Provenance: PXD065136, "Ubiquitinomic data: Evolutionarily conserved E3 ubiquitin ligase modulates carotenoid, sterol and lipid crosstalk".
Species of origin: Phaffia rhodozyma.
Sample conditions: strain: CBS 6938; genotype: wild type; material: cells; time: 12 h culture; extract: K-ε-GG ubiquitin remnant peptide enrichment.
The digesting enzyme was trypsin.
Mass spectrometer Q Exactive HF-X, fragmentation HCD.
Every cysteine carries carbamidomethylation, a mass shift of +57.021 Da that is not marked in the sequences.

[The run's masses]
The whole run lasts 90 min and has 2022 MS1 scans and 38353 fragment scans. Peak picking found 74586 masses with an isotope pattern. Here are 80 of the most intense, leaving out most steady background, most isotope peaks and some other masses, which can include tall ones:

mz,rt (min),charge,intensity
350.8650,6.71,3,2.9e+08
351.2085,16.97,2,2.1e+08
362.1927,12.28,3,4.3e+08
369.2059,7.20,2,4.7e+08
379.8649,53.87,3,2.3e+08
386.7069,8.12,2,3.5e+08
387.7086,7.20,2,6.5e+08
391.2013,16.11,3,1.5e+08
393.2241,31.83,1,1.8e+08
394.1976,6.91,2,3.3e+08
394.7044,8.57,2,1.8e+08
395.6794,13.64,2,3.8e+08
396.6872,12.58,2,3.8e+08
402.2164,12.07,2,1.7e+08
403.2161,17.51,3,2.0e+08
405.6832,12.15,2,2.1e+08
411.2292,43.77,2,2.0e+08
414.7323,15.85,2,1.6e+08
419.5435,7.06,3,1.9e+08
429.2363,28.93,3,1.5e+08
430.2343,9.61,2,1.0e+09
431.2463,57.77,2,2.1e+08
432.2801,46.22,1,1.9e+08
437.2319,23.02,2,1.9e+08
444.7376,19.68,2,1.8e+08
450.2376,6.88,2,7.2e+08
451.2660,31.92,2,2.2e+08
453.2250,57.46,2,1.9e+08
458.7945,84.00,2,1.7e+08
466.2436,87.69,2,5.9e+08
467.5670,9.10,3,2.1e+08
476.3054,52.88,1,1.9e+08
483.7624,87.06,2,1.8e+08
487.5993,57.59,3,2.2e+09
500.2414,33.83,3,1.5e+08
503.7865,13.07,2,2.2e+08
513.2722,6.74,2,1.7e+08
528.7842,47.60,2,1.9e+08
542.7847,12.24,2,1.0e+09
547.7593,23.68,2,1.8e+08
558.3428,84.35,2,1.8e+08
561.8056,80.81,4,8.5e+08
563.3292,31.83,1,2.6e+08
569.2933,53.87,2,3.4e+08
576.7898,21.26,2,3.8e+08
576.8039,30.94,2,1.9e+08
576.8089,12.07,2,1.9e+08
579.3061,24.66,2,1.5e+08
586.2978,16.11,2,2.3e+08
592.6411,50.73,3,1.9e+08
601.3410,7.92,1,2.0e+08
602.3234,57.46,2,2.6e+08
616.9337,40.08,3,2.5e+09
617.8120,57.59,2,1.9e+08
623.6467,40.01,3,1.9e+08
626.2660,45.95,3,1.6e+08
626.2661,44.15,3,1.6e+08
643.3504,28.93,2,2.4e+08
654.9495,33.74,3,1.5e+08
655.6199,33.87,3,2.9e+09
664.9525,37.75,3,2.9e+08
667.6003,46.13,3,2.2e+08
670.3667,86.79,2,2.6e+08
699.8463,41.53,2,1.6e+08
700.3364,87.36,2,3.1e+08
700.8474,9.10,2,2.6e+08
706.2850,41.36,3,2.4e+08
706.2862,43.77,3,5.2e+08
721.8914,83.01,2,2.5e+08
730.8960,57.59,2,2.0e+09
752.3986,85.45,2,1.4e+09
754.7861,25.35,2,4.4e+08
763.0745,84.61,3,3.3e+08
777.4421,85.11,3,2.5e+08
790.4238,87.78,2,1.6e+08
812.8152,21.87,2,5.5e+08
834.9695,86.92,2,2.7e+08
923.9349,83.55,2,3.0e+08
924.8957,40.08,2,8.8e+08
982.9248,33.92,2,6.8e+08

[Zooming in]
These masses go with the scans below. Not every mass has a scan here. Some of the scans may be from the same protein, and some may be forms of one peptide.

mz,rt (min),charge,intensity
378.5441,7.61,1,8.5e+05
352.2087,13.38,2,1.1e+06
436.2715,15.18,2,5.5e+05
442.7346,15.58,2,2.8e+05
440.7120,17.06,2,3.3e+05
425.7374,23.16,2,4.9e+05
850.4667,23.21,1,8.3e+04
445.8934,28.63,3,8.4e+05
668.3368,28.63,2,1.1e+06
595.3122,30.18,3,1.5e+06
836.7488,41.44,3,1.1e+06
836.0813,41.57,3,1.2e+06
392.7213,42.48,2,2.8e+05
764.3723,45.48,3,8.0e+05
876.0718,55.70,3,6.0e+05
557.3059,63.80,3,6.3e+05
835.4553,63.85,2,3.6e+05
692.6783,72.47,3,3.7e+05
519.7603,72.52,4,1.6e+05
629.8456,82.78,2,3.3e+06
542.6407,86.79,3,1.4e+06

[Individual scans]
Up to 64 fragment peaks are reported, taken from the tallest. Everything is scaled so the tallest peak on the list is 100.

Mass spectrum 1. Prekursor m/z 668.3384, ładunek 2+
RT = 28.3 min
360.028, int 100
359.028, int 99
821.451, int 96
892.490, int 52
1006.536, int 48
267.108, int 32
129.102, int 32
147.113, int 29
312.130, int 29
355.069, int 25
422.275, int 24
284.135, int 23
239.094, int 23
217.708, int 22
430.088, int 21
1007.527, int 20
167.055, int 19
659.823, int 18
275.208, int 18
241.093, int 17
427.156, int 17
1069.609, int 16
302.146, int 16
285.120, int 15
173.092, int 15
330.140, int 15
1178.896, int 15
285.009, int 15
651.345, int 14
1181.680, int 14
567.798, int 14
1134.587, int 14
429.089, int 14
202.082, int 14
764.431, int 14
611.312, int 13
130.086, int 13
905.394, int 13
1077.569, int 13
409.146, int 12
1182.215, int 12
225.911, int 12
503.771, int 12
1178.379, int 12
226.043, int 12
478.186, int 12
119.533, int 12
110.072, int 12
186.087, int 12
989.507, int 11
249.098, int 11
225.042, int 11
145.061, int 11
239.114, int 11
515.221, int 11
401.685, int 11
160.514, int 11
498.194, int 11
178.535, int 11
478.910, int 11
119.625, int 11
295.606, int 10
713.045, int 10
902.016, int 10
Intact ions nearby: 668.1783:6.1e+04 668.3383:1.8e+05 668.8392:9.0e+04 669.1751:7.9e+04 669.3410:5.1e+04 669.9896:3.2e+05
Candidate sequences:
1. GGSGANAGLNDFKK, high, 99%
Assigned peaks: y1-H2O (129.10), y1-NH3 (130.09), y1 (147.11), b3 (202.08), b4-H2O (241.09), y2 (275.21), a5 (302.15), b5-H2O (312.13), b5 (330.14), y3 (422.28), b6-NH3 (427.16), b7-NH3 (498.19), y9(2+) (503.77), b7 (515.22), y11(2+) (567.80), y12(2+) (611.31), y5 (651.35), parent-NH3(2+) (659.82), y6 (764.43), y7 (821.45), y8 (892.49), y9-NH3 (989.51), y9 (1006.54), y10 (1077.57), y11 (1134.59)

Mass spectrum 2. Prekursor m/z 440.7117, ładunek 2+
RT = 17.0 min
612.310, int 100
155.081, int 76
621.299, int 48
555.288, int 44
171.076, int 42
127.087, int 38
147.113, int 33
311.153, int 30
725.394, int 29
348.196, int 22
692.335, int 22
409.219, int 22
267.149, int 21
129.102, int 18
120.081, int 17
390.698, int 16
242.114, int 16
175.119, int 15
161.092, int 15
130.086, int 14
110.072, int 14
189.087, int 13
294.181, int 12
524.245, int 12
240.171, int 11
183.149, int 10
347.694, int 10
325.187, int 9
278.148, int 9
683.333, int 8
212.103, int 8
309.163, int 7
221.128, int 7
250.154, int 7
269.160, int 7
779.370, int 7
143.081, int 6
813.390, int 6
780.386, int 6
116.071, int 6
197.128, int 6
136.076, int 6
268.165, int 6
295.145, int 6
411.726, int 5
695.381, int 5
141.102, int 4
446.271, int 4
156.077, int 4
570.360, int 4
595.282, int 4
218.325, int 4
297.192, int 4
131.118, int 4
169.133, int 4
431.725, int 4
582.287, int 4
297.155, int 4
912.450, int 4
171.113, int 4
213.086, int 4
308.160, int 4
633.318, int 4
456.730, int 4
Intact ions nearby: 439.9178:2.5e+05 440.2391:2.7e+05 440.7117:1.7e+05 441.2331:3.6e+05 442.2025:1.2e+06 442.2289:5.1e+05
Candidate sequences:
1. TSAPDYAR, high, 99%
Assigned peaks: immonium Y (136.08), a2 (161.09), b2-H2O (171.08), y1 (175.12), b2 (189.09), b3-H2O (242.11), y5(2+) (311.15), y3 (409.22), y4 (524.25), y5 (621.30), y6 (692.34), y7 (779.37)

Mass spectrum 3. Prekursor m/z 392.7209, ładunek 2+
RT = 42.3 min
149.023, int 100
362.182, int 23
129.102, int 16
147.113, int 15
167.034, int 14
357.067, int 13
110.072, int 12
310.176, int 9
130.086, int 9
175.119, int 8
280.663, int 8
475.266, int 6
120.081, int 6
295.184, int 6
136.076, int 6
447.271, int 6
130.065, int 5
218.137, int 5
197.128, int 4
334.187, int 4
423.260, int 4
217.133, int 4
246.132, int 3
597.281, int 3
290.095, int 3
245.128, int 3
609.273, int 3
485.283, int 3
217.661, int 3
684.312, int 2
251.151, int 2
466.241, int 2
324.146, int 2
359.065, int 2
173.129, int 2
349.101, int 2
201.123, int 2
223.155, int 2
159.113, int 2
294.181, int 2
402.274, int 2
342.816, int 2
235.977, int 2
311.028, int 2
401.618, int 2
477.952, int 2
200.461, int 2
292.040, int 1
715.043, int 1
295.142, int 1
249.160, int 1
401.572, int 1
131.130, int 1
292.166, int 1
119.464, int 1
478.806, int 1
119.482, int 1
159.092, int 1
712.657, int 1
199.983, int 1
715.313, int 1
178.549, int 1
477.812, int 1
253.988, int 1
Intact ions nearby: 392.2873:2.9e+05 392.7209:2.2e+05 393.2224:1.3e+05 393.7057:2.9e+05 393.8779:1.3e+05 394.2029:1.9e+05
Candidate sequences: unassigned

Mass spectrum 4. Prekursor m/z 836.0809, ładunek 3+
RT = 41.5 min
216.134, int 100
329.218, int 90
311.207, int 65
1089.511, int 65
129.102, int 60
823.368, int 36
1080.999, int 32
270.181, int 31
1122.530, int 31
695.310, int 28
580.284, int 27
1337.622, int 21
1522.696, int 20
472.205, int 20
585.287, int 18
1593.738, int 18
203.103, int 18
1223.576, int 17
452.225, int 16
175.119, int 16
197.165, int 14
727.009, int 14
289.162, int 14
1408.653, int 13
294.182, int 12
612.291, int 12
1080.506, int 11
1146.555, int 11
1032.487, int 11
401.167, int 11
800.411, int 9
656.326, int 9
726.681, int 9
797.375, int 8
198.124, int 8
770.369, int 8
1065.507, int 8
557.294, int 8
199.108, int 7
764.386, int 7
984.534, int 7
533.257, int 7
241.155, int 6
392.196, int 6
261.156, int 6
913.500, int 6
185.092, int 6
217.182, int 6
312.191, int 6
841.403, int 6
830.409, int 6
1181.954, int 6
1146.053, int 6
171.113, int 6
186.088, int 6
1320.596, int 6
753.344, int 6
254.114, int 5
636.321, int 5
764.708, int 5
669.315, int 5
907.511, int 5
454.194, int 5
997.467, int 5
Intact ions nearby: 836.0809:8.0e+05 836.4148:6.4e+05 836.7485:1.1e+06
Candidate sequences:
1. SKLPSSEALANANTGK[GG]QDQYNR, high, 99%
Assigned peaks: y1 (175.12), PS internal (185.09), AN internal (186.09), b2-H2O (198.12), b2-NH3 (199.11), b2 (216.13), y2 (289.16), b3-H2O (311.21), b3-NH3 (312.19), b3 (329.22), b8-NH3(2+) (392.20), PSSE internal (401.17), y3 (452.23), PSSEA internal (472.21), y7(2+) (533.26), y4 (580.28), PSSEAL internal (585.29), y9(2+) (612.29), y10(2+) (669.32), y5 (695.31), y19(3+) (726.68), y19(3+)+i (727.01), y12-NH3(2+) (753.34), y13(2+) (797.38), b8 (800.41), y6 (823.37), parent-NH3(3+) (830.41), b9 (913.50), b10 (984.53), y17(2+) (997.47), y7 (1065.51), y19-H2O(2+) (1080.51), y19-NH3(2+) (1081.00), y19(2+) (1089.51), y8 (1122.53), y20(2+) (1146.05), y20(2+)+i (1146.56), y9 (1223.58), y10-NH3 (1320.60), y10 (1337.62), y11 (1408.65), y12 (1522.70), y13 (1593.74)

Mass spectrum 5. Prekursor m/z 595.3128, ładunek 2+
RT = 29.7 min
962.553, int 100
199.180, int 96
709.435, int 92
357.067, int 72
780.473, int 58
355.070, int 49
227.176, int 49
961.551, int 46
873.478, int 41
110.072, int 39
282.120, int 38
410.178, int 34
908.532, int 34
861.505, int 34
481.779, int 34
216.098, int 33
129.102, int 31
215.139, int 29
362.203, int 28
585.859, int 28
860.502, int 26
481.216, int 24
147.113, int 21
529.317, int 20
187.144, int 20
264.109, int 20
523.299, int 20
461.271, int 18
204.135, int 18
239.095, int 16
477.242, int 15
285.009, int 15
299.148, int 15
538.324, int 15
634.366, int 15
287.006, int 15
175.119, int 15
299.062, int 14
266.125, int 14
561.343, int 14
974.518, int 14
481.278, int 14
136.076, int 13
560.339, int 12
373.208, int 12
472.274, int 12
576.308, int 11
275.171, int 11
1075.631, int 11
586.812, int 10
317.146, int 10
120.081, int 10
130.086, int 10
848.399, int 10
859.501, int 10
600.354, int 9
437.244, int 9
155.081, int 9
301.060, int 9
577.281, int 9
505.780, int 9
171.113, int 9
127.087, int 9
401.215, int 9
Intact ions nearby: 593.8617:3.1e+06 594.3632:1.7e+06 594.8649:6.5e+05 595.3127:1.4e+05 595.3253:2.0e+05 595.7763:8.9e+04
Candidate sequences:
1. SQTPSIVTSNR, medium, 75%
Assigned peaks: y1 (175.12), b2 (216.10), b3 (317.15), y8(2+) (437.24), y4 (477.24), y5 (576.31), y8 (873.48), y9 (974.52)

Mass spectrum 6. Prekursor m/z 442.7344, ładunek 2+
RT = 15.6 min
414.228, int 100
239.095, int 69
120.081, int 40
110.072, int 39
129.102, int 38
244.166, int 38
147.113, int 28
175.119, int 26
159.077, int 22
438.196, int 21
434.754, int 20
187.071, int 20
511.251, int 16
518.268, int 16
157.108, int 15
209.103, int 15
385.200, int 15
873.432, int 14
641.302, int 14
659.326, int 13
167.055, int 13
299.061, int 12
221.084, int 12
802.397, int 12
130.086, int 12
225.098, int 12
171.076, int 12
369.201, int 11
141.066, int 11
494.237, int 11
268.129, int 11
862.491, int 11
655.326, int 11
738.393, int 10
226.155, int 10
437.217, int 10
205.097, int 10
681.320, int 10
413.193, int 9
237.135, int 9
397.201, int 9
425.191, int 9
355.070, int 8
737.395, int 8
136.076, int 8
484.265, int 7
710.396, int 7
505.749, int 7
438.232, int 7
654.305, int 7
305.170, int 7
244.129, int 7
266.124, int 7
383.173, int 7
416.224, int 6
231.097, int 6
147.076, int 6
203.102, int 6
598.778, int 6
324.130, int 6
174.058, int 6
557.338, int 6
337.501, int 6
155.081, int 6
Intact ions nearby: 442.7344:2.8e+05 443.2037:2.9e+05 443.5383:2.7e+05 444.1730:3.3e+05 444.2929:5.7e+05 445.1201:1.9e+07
Candidate sequences:
1. FGAHVEPK, high, 99%
Assigned peaks: immonium H (110.07), immonium F (120.08), y1-H2O (129.10), y1-NH3 (130.09), y1 (147.11), b2 (205.10), y2-H2O (226.16), y2 (244.17), GAH internal (266.12), y5(2+) (305.17), y7(2+) (369.20), a4 (385.20), b4 (413.19), AHVE internal (437.22), b6 (641.30), y7 (737.40)
Another precursor seems to contribute: MDAHAFHSQQR (3+), giving y1 (175.12), y4 (518.27), y5 (655.33), y6 (802.40), y7 (873.43)

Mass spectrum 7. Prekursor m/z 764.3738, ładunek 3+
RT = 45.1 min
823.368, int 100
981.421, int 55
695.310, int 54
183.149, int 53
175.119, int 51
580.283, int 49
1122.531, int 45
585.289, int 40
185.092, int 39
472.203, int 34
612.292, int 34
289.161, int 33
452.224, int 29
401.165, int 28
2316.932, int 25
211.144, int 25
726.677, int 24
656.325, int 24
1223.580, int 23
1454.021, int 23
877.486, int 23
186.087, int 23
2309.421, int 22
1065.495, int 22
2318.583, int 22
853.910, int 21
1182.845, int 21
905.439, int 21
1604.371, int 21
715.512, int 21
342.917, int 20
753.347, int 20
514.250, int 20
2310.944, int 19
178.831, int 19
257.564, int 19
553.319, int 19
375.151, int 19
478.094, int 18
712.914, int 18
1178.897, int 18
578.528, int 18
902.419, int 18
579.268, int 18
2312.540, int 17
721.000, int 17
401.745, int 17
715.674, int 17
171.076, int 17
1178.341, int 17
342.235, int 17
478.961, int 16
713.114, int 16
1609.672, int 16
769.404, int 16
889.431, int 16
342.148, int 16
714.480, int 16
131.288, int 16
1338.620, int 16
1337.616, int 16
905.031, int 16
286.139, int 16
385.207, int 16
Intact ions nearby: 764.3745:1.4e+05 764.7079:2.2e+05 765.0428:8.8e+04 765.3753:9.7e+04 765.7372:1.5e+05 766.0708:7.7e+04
Compared with scan 4, this peptide measures about 215.12 Da lighter. The peaks in common include that scan's y5, y6, y7, y8, y9, y9(2+), y10 and y19(3+). Shifted by that mass: scan 4's b8 to 585.29 (b6 here), b10 to 769.40 (b8 here).
Candidate sequences:
1. LPSSEALANANTGK[GG]QDQYNR, high, 99%
Assigned peaks: y1 (175.12), a2 (183.15), PS internal (185.09), AN internal (186.09), b2 (211.14), y2 (289.16), SSEA internal (375.15), b4 (385.21), PSSE internal (401.17), y3 (452.22), PSSEA internal (472.20), b5 (514.25), y4 (580.28), b6 (585.29), y9(2+) (612.29), y5 (695.31), y19(3+) (726.68), y12-NH3(2+) (753.35), b8 (769.40), y6 (823.37), y14(2+) (853.91), y15(2+) (889.43), y7 (1065.50), y8 (1122.53), y9 (1223.58), y10 (1337.62), y10+i (1338.62)

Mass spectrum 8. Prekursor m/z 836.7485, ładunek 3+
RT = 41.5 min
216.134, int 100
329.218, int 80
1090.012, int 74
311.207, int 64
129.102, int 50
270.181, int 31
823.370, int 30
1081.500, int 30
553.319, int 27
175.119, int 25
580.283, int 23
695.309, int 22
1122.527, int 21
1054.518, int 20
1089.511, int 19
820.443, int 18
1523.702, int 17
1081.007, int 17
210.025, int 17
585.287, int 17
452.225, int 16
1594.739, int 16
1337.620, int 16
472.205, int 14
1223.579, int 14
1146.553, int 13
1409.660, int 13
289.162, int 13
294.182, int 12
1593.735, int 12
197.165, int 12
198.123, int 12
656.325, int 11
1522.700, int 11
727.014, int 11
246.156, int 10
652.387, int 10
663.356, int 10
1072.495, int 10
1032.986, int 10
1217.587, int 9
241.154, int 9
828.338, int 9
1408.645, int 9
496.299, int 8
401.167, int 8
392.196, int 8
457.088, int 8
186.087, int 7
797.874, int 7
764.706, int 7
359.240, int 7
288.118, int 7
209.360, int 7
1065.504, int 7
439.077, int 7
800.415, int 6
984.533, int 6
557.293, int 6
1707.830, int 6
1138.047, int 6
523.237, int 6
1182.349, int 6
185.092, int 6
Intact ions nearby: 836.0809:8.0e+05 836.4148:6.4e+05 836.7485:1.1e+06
Candidate sequences:
1. SKLPSSEALANANTGK[GG]QDQYNR selected as M+2, high, 99%
Assigned peaks: y1 (175.12), PS internal (185.09), AN internal (186.09), b2-H2O (198.12), b2 (216.13), SEA internal (288.12), y2 (289.16), b3-H2O (311.21), b3 (329.22), b8-NH3(2+) (392.20), PSSE internal (401.17), y3 (452.23), PSSEA internal (472.21), y4 (580.28), PSSEAL internal (585.29), y5 (695.31), b8 (800.42), y6 (823.37), b10 (984.53), y7 (1065.50), y19-NH3(2+) (1081.01), y19-NH3(2+)+i (1081.50), y19(2+) (1089.51), y19(2+)+i (1090.01), y8 (1122.53), y9 (1223.58), y10 (1337.62), y11 (1408.65), y12 (1522.70), y12+i (1523.70), y13 (1593.74), y13+i (1594.74)

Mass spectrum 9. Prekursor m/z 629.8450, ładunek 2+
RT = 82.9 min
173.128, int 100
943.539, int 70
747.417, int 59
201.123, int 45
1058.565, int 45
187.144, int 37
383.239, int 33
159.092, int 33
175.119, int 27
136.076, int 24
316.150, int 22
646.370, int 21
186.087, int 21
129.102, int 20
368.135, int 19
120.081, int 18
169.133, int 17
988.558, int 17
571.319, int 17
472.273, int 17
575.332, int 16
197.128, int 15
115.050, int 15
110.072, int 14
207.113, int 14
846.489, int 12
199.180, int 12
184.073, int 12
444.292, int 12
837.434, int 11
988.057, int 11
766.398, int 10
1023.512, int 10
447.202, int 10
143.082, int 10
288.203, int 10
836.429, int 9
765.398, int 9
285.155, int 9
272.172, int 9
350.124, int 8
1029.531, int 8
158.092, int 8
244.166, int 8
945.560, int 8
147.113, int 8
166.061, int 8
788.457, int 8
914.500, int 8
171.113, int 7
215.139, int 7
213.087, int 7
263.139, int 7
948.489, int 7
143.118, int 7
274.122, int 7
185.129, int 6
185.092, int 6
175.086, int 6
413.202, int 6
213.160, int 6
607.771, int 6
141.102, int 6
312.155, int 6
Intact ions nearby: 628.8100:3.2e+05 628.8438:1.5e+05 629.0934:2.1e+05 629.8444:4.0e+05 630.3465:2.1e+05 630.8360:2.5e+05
Candidate sequences:
1. TVDPVTAMGVLR, high, 99%
Assigned peaks: y1-NH3 (158.09), PV-CO internal (169.13), a2 (173.13), y1 (175.12), DP-CO internal (185.09), PV internal (197.13), b2 (201.12), DP internal (213.09), VL internal (213.16), y2 (288.20), VDP internal (312.16), b3 (316.15), b4 (413.20), y4 (444.29), y9(2+) (472.27), y5 (575.33), y6 (646.37), y7 (747.42), y8 (846.49), y9 (943.54), y10 (1058.57)

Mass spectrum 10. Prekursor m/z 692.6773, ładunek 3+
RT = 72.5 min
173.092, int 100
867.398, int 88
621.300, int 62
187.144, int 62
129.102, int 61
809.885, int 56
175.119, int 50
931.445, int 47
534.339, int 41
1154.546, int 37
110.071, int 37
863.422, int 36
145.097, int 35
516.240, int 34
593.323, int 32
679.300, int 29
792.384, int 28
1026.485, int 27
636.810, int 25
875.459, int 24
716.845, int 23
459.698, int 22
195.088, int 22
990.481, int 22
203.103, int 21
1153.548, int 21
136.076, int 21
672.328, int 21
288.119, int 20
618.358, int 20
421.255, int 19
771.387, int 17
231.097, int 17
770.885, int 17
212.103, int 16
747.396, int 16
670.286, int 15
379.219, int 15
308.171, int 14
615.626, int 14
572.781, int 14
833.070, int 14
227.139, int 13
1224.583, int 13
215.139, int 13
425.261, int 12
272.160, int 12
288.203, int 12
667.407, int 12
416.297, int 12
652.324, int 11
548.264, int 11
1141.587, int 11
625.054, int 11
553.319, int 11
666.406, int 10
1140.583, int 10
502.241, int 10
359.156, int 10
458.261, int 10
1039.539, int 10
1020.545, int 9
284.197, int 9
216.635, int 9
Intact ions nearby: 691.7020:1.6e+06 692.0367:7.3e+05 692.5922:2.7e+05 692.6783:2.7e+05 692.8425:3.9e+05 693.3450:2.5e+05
Candidate sequences:
1. TLKDWEQTMADRPESIR, high, 99%
Assigned peaks: y1 (175.12), a2 (187.14), b2 (215.14), y2 (288.20), EQT internal (359.16), y6(2+) (379.22), b4 (458.26), y15(3+) (621.30), y11(2+) (652.32), y12(2+) (716.85), y13(2+) (809.89), y14(2+) (867.40), y15(2+) (931.45)
Another precursor seems to contribute: TAVPASIHCDHLIQAYDGAESDLKR (4+), giving b2 (173.09), b3 (272.16), y3 (416.30), y5 (618.36), y6 (747.40), y8 (875.46), y9 (990.48), y10 (1153.55), y11 (1224.58)

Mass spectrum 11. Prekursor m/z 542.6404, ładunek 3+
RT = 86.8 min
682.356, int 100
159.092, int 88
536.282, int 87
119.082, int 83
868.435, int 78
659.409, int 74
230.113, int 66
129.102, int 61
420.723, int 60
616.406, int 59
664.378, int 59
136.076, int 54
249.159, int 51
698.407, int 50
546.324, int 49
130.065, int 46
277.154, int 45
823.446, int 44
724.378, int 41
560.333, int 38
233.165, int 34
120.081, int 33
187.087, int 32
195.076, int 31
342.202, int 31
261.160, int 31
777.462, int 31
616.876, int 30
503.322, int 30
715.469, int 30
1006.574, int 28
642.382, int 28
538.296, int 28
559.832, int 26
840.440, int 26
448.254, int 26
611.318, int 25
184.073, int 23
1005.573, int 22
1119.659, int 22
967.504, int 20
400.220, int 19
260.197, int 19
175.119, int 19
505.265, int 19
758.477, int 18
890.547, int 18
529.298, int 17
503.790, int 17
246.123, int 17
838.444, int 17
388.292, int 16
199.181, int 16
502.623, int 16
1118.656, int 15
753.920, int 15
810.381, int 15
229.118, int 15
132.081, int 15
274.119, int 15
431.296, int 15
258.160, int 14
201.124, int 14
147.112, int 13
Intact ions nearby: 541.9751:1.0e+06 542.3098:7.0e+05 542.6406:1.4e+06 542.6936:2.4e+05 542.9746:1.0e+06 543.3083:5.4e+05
Candidate sequences:
1. TQYLLDLIKPYTR selected as M+2, fairly high, 90%
Assigned peaks: immonium Y (136.08), y1 (175.12), b2 (230.11), y4 (536.28), y9(2+) (559.83), y9(2+)+i (560.33), y5 (664.38), y6 (777.46), y7 (890.55), y8 (1005.57), y8+i (1006.57), y9 (1118.66), y9+i (1119.66)

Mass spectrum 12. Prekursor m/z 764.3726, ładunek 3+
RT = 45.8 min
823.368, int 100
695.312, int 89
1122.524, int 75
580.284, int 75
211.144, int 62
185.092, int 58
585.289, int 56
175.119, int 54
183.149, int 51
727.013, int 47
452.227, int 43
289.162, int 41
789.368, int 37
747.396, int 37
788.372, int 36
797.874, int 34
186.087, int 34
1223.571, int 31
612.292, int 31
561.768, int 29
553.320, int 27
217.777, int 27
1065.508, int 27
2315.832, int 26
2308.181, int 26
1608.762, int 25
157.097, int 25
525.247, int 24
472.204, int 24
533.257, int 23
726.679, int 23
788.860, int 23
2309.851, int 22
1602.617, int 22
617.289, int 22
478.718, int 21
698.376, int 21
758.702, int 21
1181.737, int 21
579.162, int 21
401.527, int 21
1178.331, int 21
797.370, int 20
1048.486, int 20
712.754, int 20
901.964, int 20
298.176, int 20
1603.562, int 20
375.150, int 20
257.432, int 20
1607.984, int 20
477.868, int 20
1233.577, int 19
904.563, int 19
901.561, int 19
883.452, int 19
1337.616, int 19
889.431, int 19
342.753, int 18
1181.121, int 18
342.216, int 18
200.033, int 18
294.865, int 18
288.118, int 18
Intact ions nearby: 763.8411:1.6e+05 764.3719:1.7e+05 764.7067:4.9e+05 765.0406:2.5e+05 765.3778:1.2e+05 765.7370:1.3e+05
The same precursor as scan 7. The peaks in common include that scan's y6, y7, y8, y9, y9(2+), y10, y15(2+) and y19(3+).
Candidate sequences:
1. LPSSEALANANTGK[GG]QDQYNR, high, 99%
Assigned peaks: PS-CO internal (157.10), y1 (175.12), a2 (183.15), PS internal (185.09), AN internal (186.09), b2 (211.14), SEA internal (288.12), y2 (289.16), b3 (298.18), SSEA internal (375.15), y3 (452.23), PSSEA internal (472.20), y7(2+) (533.26), y8(2+) (561.77), y4 (580.28), b6 (585.29), y9(2+) (612.29), y5 (695.31), b7 (698.38), y19(3+) (726.68), y19(3+)+i (727.01), parent-NH3(3+) (758.70), y13-H2O(2+) (788.37), y13-NH3(2+) (788.86), y13-NH3(2+)+i (789.37), y13(2+) (797.37), y13(2+)+i (797.87), y6 (823.37), b9 (883.45), y15(2+) (889.43), y7-NH3 (1048.49), y7 (1065.51), y8 (1122.52), y9 (1223.57), y10 (1337.62)

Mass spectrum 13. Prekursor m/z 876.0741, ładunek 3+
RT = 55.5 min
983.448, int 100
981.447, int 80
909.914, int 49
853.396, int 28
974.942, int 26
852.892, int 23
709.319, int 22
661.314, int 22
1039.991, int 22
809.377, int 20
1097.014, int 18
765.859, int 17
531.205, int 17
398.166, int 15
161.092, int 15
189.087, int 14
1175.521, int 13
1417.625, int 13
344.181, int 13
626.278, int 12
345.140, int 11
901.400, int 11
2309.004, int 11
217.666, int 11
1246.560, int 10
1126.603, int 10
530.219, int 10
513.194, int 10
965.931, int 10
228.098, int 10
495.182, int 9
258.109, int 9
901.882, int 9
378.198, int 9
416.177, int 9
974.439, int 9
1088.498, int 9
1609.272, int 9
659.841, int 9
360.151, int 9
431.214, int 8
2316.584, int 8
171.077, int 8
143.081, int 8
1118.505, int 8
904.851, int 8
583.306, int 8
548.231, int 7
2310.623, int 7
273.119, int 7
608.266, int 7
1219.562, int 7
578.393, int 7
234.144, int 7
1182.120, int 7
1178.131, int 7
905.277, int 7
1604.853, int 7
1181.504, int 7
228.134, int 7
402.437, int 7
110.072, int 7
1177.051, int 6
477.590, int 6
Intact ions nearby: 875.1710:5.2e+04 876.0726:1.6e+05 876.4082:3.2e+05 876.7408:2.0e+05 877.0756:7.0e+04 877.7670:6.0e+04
Candidate sequences:
1. TSSSANIFNSSLGNAGHPTGSSSSGSSK, high, 99%
Assigned peaks: immonium H (110.07), y3(2+) (161.09), b2-H2O (171.08), b2 (189.09), NI internal (228.13), y2 (234.14), b3-H2O (258.11), SAN internal (273.12), b4-H2O (345.14), SSAN internal (360.15), y4 (378.20), b5-H2O (416.18), b6-H2O (530.22), b6-NH3 (531.21), b6 (548.23), b7 (661.31), y16(2+) (709.32), y17(2+) (765.86), y18(2+) (809.38), y19(2+) (852.89), y19(2+)+i (853.40), y20-NH3(2+) (901.40), y20(2+) (909.91), y21-H2O(2+) (974.44), y21-NH3(2+) (974.94), y11 (981.45), y21(2+) (983.45), y22(2+) (1039.99), y23-NH3(2+) (1088.50), y23(2+) (1097.01), y12 (1118.51), y13 (1175.52), y26(2+) (1219.56), y14 (1246.56), y16 (1417.63)

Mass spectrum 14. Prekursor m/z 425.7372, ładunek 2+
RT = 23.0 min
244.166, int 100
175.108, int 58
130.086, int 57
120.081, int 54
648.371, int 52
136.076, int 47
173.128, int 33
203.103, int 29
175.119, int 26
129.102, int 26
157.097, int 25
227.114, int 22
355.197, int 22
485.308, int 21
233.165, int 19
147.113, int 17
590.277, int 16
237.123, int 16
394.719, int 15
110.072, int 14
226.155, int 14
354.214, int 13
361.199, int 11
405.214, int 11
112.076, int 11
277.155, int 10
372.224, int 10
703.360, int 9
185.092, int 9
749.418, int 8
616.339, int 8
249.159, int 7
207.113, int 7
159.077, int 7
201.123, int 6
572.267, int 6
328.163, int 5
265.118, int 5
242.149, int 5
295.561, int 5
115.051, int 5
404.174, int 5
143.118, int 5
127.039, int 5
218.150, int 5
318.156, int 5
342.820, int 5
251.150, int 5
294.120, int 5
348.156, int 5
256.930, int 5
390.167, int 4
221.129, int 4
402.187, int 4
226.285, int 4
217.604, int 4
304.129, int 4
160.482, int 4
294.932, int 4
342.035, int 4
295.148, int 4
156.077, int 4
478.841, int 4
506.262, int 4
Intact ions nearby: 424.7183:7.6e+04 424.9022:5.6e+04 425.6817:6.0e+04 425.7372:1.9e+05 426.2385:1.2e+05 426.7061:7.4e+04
Candidate sequences:
1. TTYLQPK, high, 99%
Assigned peaks: y1-H2O (129.10), y1-NH3 (130.09), immonium Y (136.08), y1 (147.11), a2 (175.11), b2-H2O (185.09), b2 (203.10), y2-H2O (226.16), TY-CO internal (237.12), LQ internal (242.15), y2 (244.17), YL-CO internal (249.16), TY internal (265.12), YL internal (277.16), b3-H2O (348.16), y3-H2O (354.21), y3-NH3 (355.20), y3 (372.22), YLQ internal (405.21), y4 (485.31), TYLQ internal (506.26), b5-NH3 (590.28), y5 (648.37), y6 (749.42)

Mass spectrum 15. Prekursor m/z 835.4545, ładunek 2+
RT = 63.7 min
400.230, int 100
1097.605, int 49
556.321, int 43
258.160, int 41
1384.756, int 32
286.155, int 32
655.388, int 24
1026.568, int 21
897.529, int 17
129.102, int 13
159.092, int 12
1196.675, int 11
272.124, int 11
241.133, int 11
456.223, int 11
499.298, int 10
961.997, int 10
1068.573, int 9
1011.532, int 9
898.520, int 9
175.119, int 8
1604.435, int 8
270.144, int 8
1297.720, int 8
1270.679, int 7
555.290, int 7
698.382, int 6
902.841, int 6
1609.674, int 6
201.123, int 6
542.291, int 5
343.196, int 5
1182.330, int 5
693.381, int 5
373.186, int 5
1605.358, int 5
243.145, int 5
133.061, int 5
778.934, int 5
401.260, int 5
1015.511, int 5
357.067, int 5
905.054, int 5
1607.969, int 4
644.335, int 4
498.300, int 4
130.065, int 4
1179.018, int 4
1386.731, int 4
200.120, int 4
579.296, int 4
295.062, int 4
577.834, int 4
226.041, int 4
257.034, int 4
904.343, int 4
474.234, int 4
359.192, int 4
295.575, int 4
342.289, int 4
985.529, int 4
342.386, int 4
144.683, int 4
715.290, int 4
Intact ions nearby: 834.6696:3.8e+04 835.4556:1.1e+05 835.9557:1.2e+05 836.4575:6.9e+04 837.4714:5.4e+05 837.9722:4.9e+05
Candidate sequences:
1. WVSTVAEK[GG]VGVPAGR, high, 99%
Assigned peaks: immonium W (159.09), y1 (175.12), TV internal (201.12), a2 (258.16), b2 (286.16), STVA internal (359.19), b3 (373.19), y4 (400.23), b4-H2O (456.22), b4 (474.23), K[GG]VGV internal (498.30), y5 (499.30), VAEK[GG] internal (542.29), b5-H2O (555.29), y6 (556.32), b6 (644.34), y7 (655.39), y8 (897.53), b8 (1015.51), y9 (1026.57), y10 (1097.61), y11 (1196.68), b11 (1270.68), y12 (1297.72), y13 (1384.76)

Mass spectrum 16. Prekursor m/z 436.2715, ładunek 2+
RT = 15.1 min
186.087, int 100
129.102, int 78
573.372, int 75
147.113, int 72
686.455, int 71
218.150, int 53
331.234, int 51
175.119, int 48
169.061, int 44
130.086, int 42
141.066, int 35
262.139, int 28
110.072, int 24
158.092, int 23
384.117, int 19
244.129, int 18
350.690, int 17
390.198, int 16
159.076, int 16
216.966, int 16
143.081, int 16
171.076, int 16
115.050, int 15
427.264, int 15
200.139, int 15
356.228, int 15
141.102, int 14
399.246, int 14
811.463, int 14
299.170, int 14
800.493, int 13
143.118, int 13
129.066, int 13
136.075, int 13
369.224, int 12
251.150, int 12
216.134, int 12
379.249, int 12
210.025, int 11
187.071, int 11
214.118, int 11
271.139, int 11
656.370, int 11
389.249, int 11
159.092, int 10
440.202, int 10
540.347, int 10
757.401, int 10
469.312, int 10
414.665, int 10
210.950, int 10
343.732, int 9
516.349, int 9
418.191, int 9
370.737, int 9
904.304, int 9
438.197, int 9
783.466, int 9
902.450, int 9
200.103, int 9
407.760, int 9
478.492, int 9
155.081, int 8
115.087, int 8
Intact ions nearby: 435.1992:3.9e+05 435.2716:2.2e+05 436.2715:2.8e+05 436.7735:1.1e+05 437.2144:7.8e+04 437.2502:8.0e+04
Candidate sequences:
1. ANLK[GG]LAK, high, 99%
Assigned peaks: y1-H2O (129.10), y1-NH3 (130.09), y1 (147.11), a2 (158.09), b2-NH3 (169.06), b2 (186.09), y2-H2O (200.14), y2 (218.15), b3 (299.17), y3 (331.23), y5(2+) (343.73), LK[GG] internal (356.23), parent-H2O(2+) (427.26), LK[GG]L internal (469.31), LK[GG]LA internal (540.35), y4 (573.37), y5 (686.46), y6-NH3 (783.47), y6 (800.49)

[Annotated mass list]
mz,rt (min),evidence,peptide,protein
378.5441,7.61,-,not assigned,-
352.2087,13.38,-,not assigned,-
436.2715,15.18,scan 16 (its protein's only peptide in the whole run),ANLK[GG]LAK,COP9 signalosome complex subunit 2 (A0A0F7SEI1) (rests on one peptide)
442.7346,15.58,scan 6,FGAHVEPK,hydroxyacylglutathione hydrolase (A0A0F7SFH2)
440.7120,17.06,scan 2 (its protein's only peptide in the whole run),TSAPDYAR,Magnesium-dependent phosphatase (A0A0F7SP69) (rests on one peptide)
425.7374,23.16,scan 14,TTYLQPK,Pentatricopeptide repeat-containing protein-mitochondrial domain-containing protein (A0A0F7SIK7)
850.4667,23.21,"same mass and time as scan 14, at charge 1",TTYLQPK,Pentatricopeptide repeat-containing protein-mitochondrial domain-containing protein (A0A0F7SIK7)
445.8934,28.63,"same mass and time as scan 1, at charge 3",GGSGANAGLNDFKK,Pre-mRNA-splicing factor 18 (A0A0F7SKS8)
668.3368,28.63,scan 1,GGSGANAGLNDFKK,Pre-mRNA-splicing factor 18 (A0A0F7SKS8)
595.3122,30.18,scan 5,SQTPSIVTSNR (uncertain),"Pentatricopeptide repeat-containing protein-mitochondrial domain-containing protein (A0A0F7SIK7), if the peptide is right"
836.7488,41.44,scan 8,SKLPSSEALANANTGK[GG]QDQYNR selected as M+2,"Adaptor protein GRB2, contains SH2 and SH3 domains (A0A0F7SRV4)"
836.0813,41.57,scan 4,SKLPSSEALANANTGK[GG]QDQYNR,"Adaptor protein GRB2, contains SH2 and SH3 domains (A0A0F7SRV4)"
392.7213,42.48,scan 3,not assigned,-
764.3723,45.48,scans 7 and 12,LPSSEALANANTGK[GG]QDQYNR,"Adaptor protein GRB2, contains SH2 and SH3 domains (A0A0F7SRV4)"
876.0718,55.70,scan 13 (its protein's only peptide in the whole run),TSSSANIFNSSLGNAGHPTGSSSSGSSK,Sds3-like (A0A0F7SI50) (rests on one peptide)
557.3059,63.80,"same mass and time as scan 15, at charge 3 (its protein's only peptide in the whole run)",WVSTVAEK[GG]VGVPAGR,Dilute (A0A0F7SH65) (rests on one peptide)
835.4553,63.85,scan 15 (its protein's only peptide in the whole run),WVSTVAEK[GG]VGVPAGR,Dilute (A0A0F7SH65) (rests on one peptide)
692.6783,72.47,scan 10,TLKDWEQTMADRPESIR,Pre-mRNA-splicing factor 18 (A0A0F7SKS8)
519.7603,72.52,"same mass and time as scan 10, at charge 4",TLKDWEQTMADRPESIR,Pre-mRNA-splicing factor 18 (A0A0F7SKS8)
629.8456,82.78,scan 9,TVDPVTAMGVLR,hydroxyacylglutathione hydrolase (A0A0F7SFH2)
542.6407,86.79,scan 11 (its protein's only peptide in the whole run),TQYLLDLIKPYTR selected as M+2,COP9 signalosome complex subunit 2 (A0A0F7SEI1) (rests on one peptide)

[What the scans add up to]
- Scans 1 and 10: 2 peptides of Pre-mRNA-splicing factor 18 (A0A0F7SKS8, Phaffia rhodozyma). These scans cover residues 167-180 and 249-265 of its 393 residues.
- Scans 4, 7, 8 and 12: 2 peptides of Adaptor protein GRB2, contains SH2 and SH3 domains (A0A0F7SRV4, Phaffia rhodozyma). These scans cover residues 40-61 of its 269 residues.
- Scans 6 and 9: 2 peptides of hydroxyacylglutathione hydrolase (A0A0F7SFH2, Phaffia rhodozyma). These scans cover residues 489-496 and 542-553 of its 559 residues.
- Scans 11 and 16: 2 peptides of COP9 signalosome complex subunit 2 (A0A0F7SEI1, Phaffia rhodozyma). These scans cover residues 155-161 and 365-377 of its 475 residues.